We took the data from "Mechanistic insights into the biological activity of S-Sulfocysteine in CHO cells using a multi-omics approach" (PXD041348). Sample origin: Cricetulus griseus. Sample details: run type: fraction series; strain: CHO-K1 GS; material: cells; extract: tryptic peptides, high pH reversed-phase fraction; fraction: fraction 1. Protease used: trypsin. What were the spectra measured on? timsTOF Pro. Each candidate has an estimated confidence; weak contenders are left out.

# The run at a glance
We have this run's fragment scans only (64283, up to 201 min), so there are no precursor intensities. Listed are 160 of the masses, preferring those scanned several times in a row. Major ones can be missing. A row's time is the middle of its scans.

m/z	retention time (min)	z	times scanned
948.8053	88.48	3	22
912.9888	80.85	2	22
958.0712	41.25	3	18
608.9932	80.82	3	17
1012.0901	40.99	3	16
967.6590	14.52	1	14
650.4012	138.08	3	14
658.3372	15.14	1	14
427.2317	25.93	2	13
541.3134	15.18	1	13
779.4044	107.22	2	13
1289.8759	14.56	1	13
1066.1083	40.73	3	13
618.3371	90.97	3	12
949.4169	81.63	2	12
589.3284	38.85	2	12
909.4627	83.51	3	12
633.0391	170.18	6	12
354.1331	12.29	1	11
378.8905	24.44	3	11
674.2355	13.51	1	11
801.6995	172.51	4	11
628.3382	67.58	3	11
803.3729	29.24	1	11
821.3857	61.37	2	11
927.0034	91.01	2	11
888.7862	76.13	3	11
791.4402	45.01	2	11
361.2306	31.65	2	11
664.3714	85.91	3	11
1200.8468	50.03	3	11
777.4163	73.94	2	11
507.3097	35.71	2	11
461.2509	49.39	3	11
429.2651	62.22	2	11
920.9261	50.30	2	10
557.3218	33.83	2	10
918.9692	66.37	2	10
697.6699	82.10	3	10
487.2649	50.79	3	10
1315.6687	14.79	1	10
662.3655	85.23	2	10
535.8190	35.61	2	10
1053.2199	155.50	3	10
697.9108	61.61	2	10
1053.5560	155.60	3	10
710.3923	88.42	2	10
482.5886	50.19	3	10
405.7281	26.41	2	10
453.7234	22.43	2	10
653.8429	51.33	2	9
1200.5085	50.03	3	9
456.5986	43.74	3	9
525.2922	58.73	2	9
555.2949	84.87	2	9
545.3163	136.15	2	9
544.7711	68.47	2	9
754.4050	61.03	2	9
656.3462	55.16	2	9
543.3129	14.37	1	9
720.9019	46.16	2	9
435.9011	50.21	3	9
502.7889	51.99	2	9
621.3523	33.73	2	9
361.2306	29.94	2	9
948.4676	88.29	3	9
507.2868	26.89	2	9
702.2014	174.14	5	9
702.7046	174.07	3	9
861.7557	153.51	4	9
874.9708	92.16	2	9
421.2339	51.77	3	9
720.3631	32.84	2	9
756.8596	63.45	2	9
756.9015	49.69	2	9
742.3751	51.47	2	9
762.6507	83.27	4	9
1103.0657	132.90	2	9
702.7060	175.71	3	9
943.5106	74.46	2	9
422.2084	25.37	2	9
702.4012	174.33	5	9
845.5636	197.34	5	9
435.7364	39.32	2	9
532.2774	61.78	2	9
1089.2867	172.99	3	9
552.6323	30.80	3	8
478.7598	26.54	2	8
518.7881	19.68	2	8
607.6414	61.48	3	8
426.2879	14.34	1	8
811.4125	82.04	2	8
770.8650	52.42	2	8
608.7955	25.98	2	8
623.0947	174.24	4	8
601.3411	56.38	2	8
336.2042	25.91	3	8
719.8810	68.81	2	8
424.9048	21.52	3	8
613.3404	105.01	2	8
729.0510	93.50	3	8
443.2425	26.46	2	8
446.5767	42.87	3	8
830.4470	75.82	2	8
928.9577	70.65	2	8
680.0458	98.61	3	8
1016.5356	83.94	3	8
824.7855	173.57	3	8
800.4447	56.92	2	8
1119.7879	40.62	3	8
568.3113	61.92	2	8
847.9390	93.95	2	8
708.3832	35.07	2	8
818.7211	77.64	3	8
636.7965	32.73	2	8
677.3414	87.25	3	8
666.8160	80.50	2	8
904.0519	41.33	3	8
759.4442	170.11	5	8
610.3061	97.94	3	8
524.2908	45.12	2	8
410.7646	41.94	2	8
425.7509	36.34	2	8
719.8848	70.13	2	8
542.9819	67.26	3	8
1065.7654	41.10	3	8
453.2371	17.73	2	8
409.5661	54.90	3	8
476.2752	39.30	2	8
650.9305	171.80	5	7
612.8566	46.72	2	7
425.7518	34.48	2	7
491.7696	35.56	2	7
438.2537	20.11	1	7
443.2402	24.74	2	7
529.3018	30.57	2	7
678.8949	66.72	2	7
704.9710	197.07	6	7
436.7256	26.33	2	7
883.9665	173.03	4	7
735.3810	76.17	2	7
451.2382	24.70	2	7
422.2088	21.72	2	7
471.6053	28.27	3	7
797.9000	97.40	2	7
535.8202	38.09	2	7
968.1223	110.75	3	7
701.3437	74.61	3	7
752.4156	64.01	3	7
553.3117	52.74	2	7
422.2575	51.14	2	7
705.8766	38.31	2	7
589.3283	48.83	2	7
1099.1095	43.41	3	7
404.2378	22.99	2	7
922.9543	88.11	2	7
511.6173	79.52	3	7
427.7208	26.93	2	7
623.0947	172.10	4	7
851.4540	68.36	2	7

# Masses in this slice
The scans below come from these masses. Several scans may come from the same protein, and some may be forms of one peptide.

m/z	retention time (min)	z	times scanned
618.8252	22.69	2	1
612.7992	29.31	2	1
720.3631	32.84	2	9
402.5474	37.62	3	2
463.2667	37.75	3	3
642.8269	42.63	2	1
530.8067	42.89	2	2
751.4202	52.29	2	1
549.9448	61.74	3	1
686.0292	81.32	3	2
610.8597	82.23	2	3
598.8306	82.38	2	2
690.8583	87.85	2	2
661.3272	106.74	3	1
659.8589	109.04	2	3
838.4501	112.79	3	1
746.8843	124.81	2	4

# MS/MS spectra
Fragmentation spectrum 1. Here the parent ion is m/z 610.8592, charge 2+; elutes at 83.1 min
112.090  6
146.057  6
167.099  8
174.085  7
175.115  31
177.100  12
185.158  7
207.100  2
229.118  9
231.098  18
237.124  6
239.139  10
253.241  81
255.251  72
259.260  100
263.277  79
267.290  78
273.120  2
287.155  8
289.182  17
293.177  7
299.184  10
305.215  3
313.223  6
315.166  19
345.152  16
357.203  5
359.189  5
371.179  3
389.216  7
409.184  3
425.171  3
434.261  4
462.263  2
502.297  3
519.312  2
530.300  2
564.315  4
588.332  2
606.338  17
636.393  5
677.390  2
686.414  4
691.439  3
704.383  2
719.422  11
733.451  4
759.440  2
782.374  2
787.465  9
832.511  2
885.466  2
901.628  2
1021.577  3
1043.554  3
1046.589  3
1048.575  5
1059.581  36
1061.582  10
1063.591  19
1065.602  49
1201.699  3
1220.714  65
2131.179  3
Fragment assignments: 273.120 = y2-NH3, 299.184 = y5-H2O^2+, 305.215 = tag ion, 389.216 = y3, 434.261 = b1, 502.297 = y4, 588.332 = b3-H2O, 606.338 = b3, 686.414 = y6, 719.422 = b4, 787.465 = y7, 832.511 = b5, 1046.589 = b7, 1220.714 = precursor
Interpretation: (tmtpro)-ETALLVDR, strong

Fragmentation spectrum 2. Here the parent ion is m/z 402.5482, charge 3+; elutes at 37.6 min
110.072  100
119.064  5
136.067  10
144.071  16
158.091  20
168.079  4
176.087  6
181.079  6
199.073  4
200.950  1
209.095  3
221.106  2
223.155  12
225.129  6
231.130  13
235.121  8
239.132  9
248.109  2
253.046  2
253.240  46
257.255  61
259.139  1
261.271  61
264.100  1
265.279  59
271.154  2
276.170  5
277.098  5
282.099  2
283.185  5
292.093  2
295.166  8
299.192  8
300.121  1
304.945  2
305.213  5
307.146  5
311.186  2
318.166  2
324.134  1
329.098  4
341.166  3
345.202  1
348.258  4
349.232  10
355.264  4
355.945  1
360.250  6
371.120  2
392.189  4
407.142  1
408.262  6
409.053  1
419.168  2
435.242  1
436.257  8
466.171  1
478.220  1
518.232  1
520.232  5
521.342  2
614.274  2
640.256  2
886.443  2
Fragment assignments: nothing assigned
Interpretation: unidentified

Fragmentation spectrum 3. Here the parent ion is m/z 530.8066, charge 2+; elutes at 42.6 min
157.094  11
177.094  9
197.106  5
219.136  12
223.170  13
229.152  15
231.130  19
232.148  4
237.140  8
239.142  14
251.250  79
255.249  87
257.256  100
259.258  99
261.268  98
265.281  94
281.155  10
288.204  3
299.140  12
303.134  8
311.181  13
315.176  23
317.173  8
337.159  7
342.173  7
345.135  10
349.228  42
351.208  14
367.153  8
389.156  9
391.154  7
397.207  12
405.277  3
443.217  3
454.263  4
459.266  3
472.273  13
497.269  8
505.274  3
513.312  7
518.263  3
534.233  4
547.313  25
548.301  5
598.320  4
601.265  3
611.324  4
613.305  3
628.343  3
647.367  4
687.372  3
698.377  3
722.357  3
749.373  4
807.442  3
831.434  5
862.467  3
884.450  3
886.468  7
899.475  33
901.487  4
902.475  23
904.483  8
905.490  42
Fragment assignments: 288.204 = y2, 405.277 = a2, 497.269 = y4-NH3, 547.313 = b3, 611.324 = y5-NH3, 628.343 = y5
Interpretation: (tmtpro)-GANPELR, strong

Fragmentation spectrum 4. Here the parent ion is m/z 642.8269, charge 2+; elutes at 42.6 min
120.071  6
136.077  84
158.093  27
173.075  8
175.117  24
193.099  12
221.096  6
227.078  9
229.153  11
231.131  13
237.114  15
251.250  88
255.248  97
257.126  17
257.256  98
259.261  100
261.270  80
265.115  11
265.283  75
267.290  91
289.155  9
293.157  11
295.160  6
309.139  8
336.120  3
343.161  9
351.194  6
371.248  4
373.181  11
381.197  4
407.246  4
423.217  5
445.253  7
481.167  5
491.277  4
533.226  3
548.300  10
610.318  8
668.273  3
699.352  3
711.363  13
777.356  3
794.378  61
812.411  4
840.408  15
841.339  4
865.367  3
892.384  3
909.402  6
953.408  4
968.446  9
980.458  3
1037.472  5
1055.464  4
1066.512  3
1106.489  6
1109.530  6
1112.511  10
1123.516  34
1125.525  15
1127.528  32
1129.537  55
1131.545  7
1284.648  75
Fragment assignments: 136.077 = imm Y, 158.093 = y1-NH3, 175.117 = y1, 445.253 = y4, 491.277 = b2, 548.300 = b3, 711.363 = b4, 777.356 = y7-NH3, 794.378 = y7, 812.411 = a5, 840.408 = b5, 892.384 = y8-NH3, 909.402 = y8, 968.446 = b6, 1284.648 = precursor
Interpretation: (tmtpro)-ADGYEQAAR, very strong

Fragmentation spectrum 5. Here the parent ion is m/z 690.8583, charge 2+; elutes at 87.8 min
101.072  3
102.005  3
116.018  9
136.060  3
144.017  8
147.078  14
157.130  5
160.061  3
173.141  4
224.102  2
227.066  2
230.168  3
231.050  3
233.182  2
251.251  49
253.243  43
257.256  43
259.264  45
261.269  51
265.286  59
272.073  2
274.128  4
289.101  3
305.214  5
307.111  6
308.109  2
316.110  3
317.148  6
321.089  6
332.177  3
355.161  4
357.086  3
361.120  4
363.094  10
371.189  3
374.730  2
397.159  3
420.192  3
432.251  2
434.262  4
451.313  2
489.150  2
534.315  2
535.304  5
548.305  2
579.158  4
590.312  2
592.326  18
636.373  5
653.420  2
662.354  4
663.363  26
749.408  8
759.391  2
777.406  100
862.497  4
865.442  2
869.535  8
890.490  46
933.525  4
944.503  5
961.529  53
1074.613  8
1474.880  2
Fragment assignments: 101.072 = imm Q, 147.078 = y1, 305.214 = tag ion, 307.111 = y2, 420.192 = y3, 434.262 = b1, 535.304 = b2, 592.326 = b3, 663.363 = b4, 749.408 = a5, 759.391 = b5-H2O, 777.406 = b5, 862.497 = a6, 890.490 = b6, 944.503 = b7-NH3, 961.529 = b7, 1074.613 = b8
Interpretation: (tmtpro)-ETGANLAIC(cam)Q, very strong

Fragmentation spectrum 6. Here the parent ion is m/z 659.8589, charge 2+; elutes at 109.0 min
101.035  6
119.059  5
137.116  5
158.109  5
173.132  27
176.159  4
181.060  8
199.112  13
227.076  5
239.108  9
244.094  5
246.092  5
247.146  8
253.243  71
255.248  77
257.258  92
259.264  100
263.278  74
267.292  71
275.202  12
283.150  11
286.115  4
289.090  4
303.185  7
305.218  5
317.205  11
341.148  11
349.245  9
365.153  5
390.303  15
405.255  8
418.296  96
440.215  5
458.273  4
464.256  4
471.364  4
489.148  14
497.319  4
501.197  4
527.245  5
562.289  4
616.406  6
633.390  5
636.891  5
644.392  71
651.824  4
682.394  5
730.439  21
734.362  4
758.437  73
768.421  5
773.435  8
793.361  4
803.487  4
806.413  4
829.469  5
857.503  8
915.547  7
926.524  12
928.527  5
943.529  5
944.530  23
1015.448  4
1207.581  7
Fragment assignments: 244.094 = y2-H2O, 390.303 = a1, 418.296 = b1, 440.215 = int(PENV), 527.245 = int(PENVS), 616.406 = a3, 644.392 = b3, 730.439 = a4, 758.437 = b4, 857.503 = b5, 926.524 = b6-H2O, 944.530 = b6
Interpretation: (tmtpro)-IPENVSLQD, strong

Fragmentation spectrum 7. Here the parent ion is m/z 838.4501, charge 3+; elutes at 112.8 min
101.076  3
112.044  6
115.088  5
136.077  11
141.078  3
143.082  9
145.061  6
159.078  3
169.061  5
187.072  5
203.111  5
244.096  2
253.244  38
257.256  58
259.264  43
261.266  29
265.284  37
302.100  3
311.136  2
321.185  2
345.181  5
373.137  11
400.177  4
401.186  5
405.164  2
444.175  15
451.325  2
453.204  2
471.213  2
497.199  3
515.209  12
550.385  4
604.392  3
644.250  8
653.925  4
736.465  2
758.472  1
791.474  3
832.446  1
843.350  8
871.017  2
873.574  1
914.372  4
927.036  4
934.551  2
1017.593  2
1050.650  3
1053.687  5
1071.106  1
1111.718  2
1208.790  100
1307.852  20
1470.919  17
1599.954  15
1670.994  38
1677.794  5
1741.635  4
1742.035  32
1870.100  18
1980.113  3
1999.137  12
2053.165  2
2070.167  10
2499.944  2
Fragment assignments: 115.088 = int(AA-CO), 136.077 = imm Y, 143.082 = int(AA), 159.078 = a2, 169.061 = b2-H2O, 187.072 = b2, 302.100 = b3, 373.137 = b4, 444.175 = b5, 451.325 = y1, 497.199 = b6-H2O, 515.209 = b6, 550.385 = y2, 644.250 = b7, 758.472 = int(VPEK(tmtpro)), 791.474 = y8-H2O^2+, 832.446 = precursor-H2O^3+, 843.350 = b9, 914.372 = b10, 927.036 = y11-NH3^2+, 1071.106 = y14^2+, 1111.718 = y4, 1208.790 = y5, 1307.852 = y6, 1470.919 = y7, 1599.954 = y8, 1670.994 = y9, 1742.035 = y10, 1870.100 = y11, 1999.137 = y12, 2053.165 = y13-NH3, 2070.167 = y13
Interpretation: (ac)-SGDAAAEQAAEYVPEK(tmtpro)VK(tmtpro), very strong

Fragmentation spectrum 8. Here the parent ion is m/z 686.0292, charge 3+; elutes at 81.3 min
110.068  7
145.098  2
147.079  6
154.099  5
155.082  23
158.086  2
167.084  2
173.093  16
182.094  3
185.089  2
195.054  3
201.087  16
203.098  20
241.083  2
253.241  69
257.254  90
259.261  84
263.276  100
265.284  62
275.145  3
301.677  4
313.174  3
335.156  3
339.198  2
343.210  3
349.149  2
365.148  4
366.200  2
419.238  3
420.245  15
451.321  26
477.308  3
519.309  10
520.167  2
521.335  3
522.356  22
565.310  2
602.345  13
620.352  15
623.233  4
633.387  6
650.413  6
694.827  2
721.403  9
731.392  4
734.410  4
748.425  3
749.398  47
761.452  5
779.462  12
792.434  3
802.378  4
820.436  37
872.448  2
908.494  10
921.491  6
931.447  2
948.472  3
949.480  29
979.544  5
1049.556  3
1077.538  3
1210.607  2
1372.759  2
Fragment assignments: 420.245 = b1, 451.321 = y1, 519.309 = b2, 522.356 = y2, 602.345 = b3-H2O, 620.352 = b3, 633.387 = y3-NH3, 650.413 = y3, 721.403 = a4, 731.392 = b4-H2O, 749.398 = b4, 761.452 = y4-H2O, 779.462 = y4, 820.436 = b5, 908.494 = y5, 949.480 = b6, 979.544 = y6, 1077.538 = b7
Interpretation: (tmtpro)-DVTEAEQAEEQAK(tmtpro), very strong

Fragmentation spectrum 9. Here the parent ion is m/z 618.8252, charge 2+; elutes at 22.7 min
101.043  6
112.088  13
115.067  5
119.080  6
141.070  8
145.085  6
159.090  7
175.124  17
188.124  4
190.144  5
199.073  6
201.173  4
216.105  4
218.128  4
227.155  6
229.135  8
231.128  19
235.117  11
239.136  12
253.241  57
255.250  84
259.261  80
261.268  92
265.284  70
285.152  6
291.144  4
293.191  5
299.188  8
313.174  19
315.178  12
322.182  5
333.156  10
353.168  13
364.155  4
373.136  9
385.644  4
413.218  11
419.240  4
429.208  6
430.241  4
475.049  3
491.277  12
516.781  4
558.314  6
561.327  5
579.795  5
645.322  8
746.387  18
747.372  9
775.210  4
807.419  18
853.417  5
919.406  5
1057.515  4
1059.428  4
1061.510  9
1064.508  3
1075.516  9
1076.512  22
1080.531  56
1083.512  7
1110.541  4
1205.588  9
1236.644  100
Fragment assignments: 112.088 = imm R-NH3, 315.178 = y3-H2O, 413.218 = y4-NH3, 430.241 = y4, 491.277 = b2, 645.322 = y6, 746.387 = y7, 807.419 = b5, 1236.644 = precursor
Interpretation: (tmtpro)-ADTSQPSAR, strong

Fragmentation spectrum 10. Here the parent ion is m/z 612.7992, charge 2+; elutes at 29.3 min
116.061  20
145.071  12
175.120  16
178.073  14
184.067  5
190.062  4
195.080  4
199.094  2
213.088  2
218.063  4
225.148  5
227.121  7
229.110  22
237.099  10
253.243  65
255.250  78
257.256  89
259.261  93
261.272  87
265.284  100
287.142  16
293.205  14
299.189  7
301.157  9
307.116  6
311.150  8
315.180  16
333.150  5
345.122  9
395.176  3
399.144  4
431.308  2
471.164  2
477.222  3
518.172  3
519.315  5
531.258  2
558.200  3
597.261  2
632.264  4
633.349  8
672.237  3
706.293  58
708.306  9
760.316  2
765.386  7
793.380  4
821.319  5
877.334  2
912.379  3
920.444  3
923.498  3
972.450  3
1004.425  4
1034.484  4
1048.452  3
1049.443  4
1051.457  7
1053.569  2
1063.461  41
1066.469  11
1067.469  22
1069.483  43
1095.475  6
Fragment assignments: 175.120 = y1, 519.315 = b2, 633.349 = b4, 706.293 = y6, 765.386 = a5, 793.380 = b5, 821.319 = y7
Interpretation: (tmtpro)-VDGGC(cam)QER, strong

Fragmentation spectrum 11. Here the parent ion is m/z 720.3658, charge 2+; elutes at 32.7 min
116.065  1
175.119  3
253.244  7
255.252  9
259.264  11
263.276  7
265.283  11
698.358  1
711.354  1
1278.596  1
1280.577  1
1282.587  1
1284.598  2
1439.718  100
Fragment assignments: 175.119 = y1, 711.354 = precursor-H2O^2+, 1439.718 = precursor
Interpretation: (tmtpro)-C(cam)QVTENTQR, weak

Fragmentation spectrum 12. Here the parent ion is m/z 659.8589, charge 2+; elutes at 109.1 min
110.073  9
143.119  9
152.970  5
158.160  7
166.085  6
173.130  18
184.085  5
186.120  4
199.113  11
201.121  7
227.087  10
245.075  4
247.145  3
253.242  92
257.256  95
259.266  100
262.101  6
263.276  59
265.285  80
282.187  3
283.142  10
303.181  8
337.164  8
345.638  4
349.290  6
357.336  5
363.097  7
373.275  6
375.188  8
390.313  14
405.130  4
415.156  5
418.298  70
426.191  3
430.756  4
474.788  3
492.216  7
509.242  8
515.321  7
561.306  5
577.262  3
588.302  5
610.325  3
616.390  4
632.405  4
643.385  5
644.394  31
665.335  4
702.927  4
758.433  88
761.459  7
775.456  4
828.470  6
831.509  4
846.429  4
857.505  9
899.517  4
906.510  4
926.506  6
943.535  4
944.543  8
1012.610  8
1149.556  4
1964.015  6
The same precursor as scan 6 and at about the same time. Shared peaks include that scan's b1, b3, b4, b5 and b6.
Fragment assignments: 245.075 = y2-NH3, 262.101 = y2, 375.188 = y3, 418.298 = b1, 644.394 = b3, 758.433 = b4, 857.505 = b5, 944.543 = b6
Interpretation: (tmtpro)-IPENVSLQD, very strong

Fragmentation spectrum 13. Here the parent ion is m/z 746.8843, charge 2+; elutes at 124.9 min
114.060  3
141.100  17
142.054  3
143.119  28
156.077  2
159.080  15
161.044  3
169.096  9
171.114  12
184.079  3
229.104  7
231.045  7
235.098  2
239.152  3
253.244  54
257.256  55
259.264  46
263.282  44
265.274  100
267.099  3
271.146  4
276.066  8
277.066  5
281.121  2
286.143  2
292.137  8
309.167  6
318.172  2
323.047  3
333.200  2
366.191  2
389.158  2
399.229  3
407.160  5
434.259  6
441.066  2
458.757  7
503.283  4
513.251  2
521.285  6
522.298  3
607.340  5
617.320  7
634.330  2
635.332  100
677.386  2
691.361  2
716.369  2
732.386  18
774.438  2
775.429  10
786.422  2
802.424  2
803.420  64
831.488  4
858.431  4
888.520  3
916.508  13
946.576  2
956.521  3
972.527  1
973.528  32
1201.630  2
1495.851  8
Fragment assignments: 292.137 = y2, 407.160 = y3, 434.259 = b1, 503.283 = b2-H2O, 521.285 = b2, 607.340 = a3, 617.320 = b3-H2O, 635.332 = b3, 732.386 = b4, 775.429 = a5, 803.420 = b5, 858.431 = y8, 916.508 = b6, 973.528 = b7, 1201.630 = b9
Interpretation: (tmtpro)-ESNPALGIDC(cam)L, very strong

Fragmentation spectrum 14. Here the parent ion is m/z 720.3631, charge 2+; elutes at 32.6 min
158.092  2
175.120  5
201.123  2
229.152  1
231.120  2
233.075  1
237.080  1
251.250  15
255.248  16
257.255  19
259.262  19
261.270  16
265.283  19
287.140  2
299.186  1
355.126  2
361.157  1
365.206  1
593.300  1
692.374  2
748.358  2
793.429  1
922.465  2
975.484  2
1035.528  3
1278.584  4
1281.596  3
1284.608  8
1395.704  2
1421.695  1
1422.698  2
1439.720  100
Fragment assignments: 158.092 = y1-NH3, 175.120 = y1, 593.300 = b2, 692.374 = b3, 748.358 = y6, 793.429 = b4, 922.465 = b5, 975.484 = y8, 1439.720 = precursor
Interpretation: (tmtpro)-C(cam)QVTENTQR, strong

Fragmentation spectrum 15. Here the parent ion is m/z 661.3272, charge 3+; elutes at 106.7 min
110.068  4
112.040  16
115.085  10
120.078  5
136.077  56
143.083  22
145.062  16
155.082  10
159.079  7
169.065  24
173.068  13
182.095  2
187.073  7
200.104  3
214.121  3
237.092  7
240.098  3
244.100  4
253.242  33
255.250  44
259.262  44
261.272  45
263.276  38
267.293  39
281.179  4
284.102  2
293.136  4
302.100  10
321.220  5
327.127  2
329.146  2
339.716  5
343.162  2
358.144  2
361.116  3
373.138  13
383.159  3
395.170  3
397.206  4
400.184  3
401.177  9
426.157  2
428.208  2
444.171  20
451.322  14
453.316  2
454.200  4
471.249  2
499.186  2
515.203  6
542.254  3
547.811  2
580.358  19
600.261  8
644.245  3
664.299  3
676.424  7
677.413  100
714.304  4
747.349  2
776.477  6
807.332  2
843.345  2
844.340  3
Against scan 7, this peptide measures about 531.37 Da lighter. The peaks in common include scan 7's b2, b3, b4, b5, b6, b7, b9 and y1. Moved by the same mass: scan 7's y4 to 580.358 (y2 here), y5 to 677.413 (y3 here), y6 to 776.477 (y4 here).
Fragment assignments: 136.077 = imm Y, 159.079 = a2, 187.073 = b2, 302.100 = b3, 329.146 = int(AEQ), 343.162 = int(AAAE), 373.138 = b4, 400.184 = int(AAEQ), 426.157 = b5-H2O, 444.171 = b5, 451.322 = y1, 515.203 = b6, 580.358 = y2, 644.245 = b7, 677.413 = y3, 776.477 = y4, 843.345 = b9
Interpretation: (ac)-SGDAAAEQAAEYVPEK(tmtpro), very strong

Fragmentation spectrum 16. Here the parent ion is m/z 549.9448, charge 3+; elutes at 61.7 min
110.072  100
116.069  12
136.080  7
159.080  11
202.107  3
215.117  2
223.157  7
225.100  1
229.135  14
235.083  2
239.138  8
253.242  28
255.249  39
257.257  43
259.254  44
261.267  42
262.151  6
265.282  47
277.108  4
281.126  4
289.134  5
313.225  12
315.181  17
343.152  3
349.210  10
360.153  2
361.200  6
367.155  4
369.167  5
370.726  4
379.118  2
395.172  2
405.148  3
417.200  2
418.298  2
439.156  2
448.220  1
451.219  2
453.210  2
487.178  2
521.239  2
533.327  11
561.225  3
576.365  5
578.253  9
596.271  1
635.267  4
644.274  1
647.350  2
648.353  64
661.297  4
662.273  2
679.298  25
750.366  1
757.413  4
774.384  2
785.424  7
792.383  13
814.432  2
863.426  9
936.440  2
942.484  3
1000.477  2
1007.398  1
Fragment assignments: 110.072 = imm H, 262.151 = y2, 360.153 = y3-NH3, 418.298 = b1, 439.156 = int(DDHA), 521.239 = y5, 533.327 = b2, 561.225 = y6-NH3, 578.253 = y6, 648.353 = b3, 661.297 = y7-H2O, 662.273 = y7-NH3, 679.298 = y7, 757.413 = a4, 774.384 = y8-H2O, 785.424 = b4, 792.383 = y8, 863.426 = y9, 1000.477 = y10
Interpretation: (tmtpro)-LDDHAITGGSDSR, very strong

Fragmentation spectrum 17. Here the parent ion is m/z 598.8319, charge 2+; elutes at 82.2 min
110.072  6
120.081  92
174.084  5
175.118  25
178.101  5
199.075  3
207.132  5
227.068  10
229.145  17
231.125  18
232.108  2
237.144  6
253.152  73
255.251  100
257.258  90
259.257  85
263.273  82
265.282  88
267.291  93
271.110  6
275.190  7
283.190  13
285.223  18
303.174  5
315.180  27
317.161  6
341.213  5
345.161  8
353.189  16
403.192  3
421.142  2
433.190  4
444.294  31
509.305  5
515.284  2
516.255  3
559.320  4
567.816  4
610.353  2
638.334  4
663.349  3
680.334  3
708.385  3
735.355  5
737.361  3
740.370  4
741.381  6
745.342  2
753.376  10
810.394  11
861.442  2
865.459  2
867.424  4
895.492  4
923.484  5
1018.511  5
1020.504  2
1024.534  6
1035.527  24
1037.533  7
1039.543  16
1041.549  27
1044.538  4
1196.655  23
Fragment assignments: 120.081 = imm F, 175.118 = y1, 444.294 = y4, 509.305 = b2, 559.320 = y5, 610.353 = a3, 753.376 = b4, 810.394 = b5, 895.492 = a6, 923.484 = b6, 1196.655 = precursor
Interpretation: (tmtpro)-GFEDGIVR, very strong

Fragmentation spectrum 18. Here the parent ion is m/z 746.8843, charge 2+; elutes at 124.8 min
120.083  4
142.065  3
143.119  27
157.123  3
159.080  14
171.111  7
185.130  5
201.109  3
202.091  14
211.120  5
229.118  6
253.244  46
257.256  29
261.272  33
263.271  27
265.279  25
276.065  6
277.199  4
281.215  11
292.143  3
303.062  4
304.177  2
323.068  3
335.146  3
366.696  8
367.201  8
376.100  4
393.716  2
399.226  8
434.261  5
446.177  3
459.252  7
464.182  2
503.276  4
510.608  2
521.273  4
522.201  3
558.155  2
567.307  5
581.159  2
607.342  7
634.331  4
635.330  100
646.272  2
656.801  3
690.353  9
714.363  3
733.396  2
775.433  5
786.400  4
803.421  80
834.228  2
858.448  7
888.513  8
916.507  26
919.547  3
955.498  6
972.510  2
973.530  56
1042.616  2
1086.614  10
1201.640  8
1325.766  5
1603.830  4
The same precursor as scan 13 and at about the same time. Recurring here: scan 13's b1, b3, b5, b6, b7, b9 and y8.
Fragment assignments: 185.130 = int(AL), 229.118 = int(ID), 276.065 = int(DC(cam)), 399.226 = int(LGID), 434.261 = b1, 503.276 = b2-H2O, 607.342 = a3, 635.330 = b3, 690.353 = y6, 714.363 = b4-H2O, 775.433 = a5, 786.400 = b5-NH3, 803.421 = b5, 858.448 = y8, 888.513 = a6, 916.507 = b6, 973.530 = b7, 1086.614 = b8, 1201.640 = b9
Interpretation: (tmtpro)-ESNPALGIDC(cam)L, very strong

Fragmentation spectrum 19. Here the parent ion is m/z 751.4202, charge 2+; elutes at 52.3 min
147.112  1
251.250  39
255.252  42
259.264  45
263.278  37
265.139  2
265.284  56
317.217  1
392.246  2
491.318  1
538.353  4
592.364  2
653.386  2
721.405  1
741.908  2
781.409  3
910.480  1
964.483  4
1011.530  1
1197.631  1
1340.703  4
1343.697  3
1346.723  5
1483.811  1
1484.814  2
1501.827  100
Fragment assignments: 392.246 = b1, 491.318 = b2, 538.353 = y2, 964.483 = b7, 1011.530 = y7
Interpretation: (tmtpro)-SVGDAETSK(tmtpro), very weak

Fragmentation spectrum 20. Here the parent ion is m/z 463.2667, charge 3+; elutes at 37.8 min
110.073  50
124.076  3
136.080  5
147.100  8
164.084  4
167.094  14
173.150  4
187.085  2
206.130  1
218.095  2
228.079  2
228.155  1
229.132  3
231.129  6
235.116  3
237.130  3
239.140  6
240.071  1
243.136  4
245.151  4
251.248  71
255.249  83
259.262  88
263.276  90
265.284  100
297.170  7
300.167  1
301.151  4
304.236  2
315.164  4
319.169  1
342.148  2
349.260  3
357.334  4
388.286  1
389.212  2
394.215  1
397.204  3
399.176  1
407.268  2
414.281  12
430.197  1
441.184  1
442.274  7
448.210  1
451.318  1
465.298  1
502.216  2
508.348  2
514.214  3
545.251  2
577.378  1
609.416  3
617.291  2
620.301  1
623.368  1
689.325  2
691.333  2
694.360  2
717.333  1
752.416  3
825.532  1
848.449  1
Fragment assignments: 110.073 = imm H, 414.281 = a1, 442.274 = b1, 451.318 = y1, 508.348 = y2, 623.368 = y3, 752.416 = y4
Interpretation: (tmtpro)-HPPEDGK(tmtpro), strong

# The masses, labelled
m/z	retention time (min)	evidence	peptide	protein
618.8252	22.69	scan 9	(tmtpro)-ADTSQPSAR	Ehmt2
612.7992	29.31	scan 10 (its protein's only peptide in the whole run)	(tmtpro)-VDGGC(cam)QER	Nisch (rests on one peptide)
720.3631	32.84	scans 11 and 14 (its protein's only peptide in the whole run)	(tmtpro)-C(cam)QVTENTQR	Mfge8 (rests on one peptide)
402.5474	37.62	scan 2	no label	-
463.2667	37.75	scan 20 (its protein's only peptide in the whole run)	(tmtpro)-HPPEDGK(tmtpro)	B2M (rests on one peptide)
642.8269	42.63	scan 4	(tmtpro)-ADGYEQAAR	Cct5
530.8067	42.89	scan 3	(tmtpro)-GANPELR	Ehmt2
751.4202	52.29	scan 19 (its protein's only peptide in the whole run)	(tmtpro)-SVGDAETSK(tmtpro) (only a guess)	AF4/FMR2 family member 2 (A0A061HWV4), if the peptide is right (rests on one peptide)
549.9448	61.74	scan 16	(tmtpro)-LDDHAITGGSDSR	Transducin beta-like protein 3 (G3HBQ0)
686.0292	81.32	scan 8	(tmtpro)-DVTEAEQAEEQAK(tmtpro)	Transducin beta-like protein 3 (G3HBQ0)
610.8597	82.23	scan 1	(tmtpro)-ETALLVDR	Cstf3
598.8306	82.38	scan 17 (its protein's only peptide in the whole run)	(tmtpro)-GFEDGIVR	NFU1 iron-sulfur cluster scaffold homolog, mitochondrial (G3HXM0) (rests on one peptide)
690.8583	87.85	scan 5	(tmtpro)-ETGANLAIC(cam)Q	Cct5
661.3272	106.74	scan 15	(ac)-SGDAAAEQAAEYVPEK(tmtpro)	Cstf3
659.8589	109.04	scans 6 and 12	(tmtpro)-IPENVSLQD	Crystallin zeta like 2 (A0A8C2QFB0)
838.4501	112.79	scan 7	(ac)-SGDAAAEQAAEYVPEK(tmtpro)VK(tmtpro)	Cstf3
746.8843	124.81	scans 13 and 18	(tmtpro)-ESNPALGIDC(cam)L	Cct5

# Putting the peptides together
- Scans 1, 7 and 15: 3 peptides of Cleavage stimulation factor subunit 3 (Cstf3, G3GYX4). These scans cover residues 2-19 and 520-527 of its 717 residues.
- Scans 3 and 9: 2 peptides of [histone H3]-lysine(9) N-methyltransferase (Ehmt2, A0A8C2MXF1). These scans cover residues 571-579 and 869-875 of its 1205 residues.
- Scans 4, 5, 13 and 18: 3 peptides of T-complex protein 1 subunit epsilon (Cct5, G3H7K5). These scans cover residues 134-142, 294-303 and 484-494 of its 541 residues.
- Scans 8 and 16: 2 peptides of Transducin beta-like protein 3 (I79_007957, G3HBQ0). These scans cover residues 616-628 and 634-646 of its 802 residues.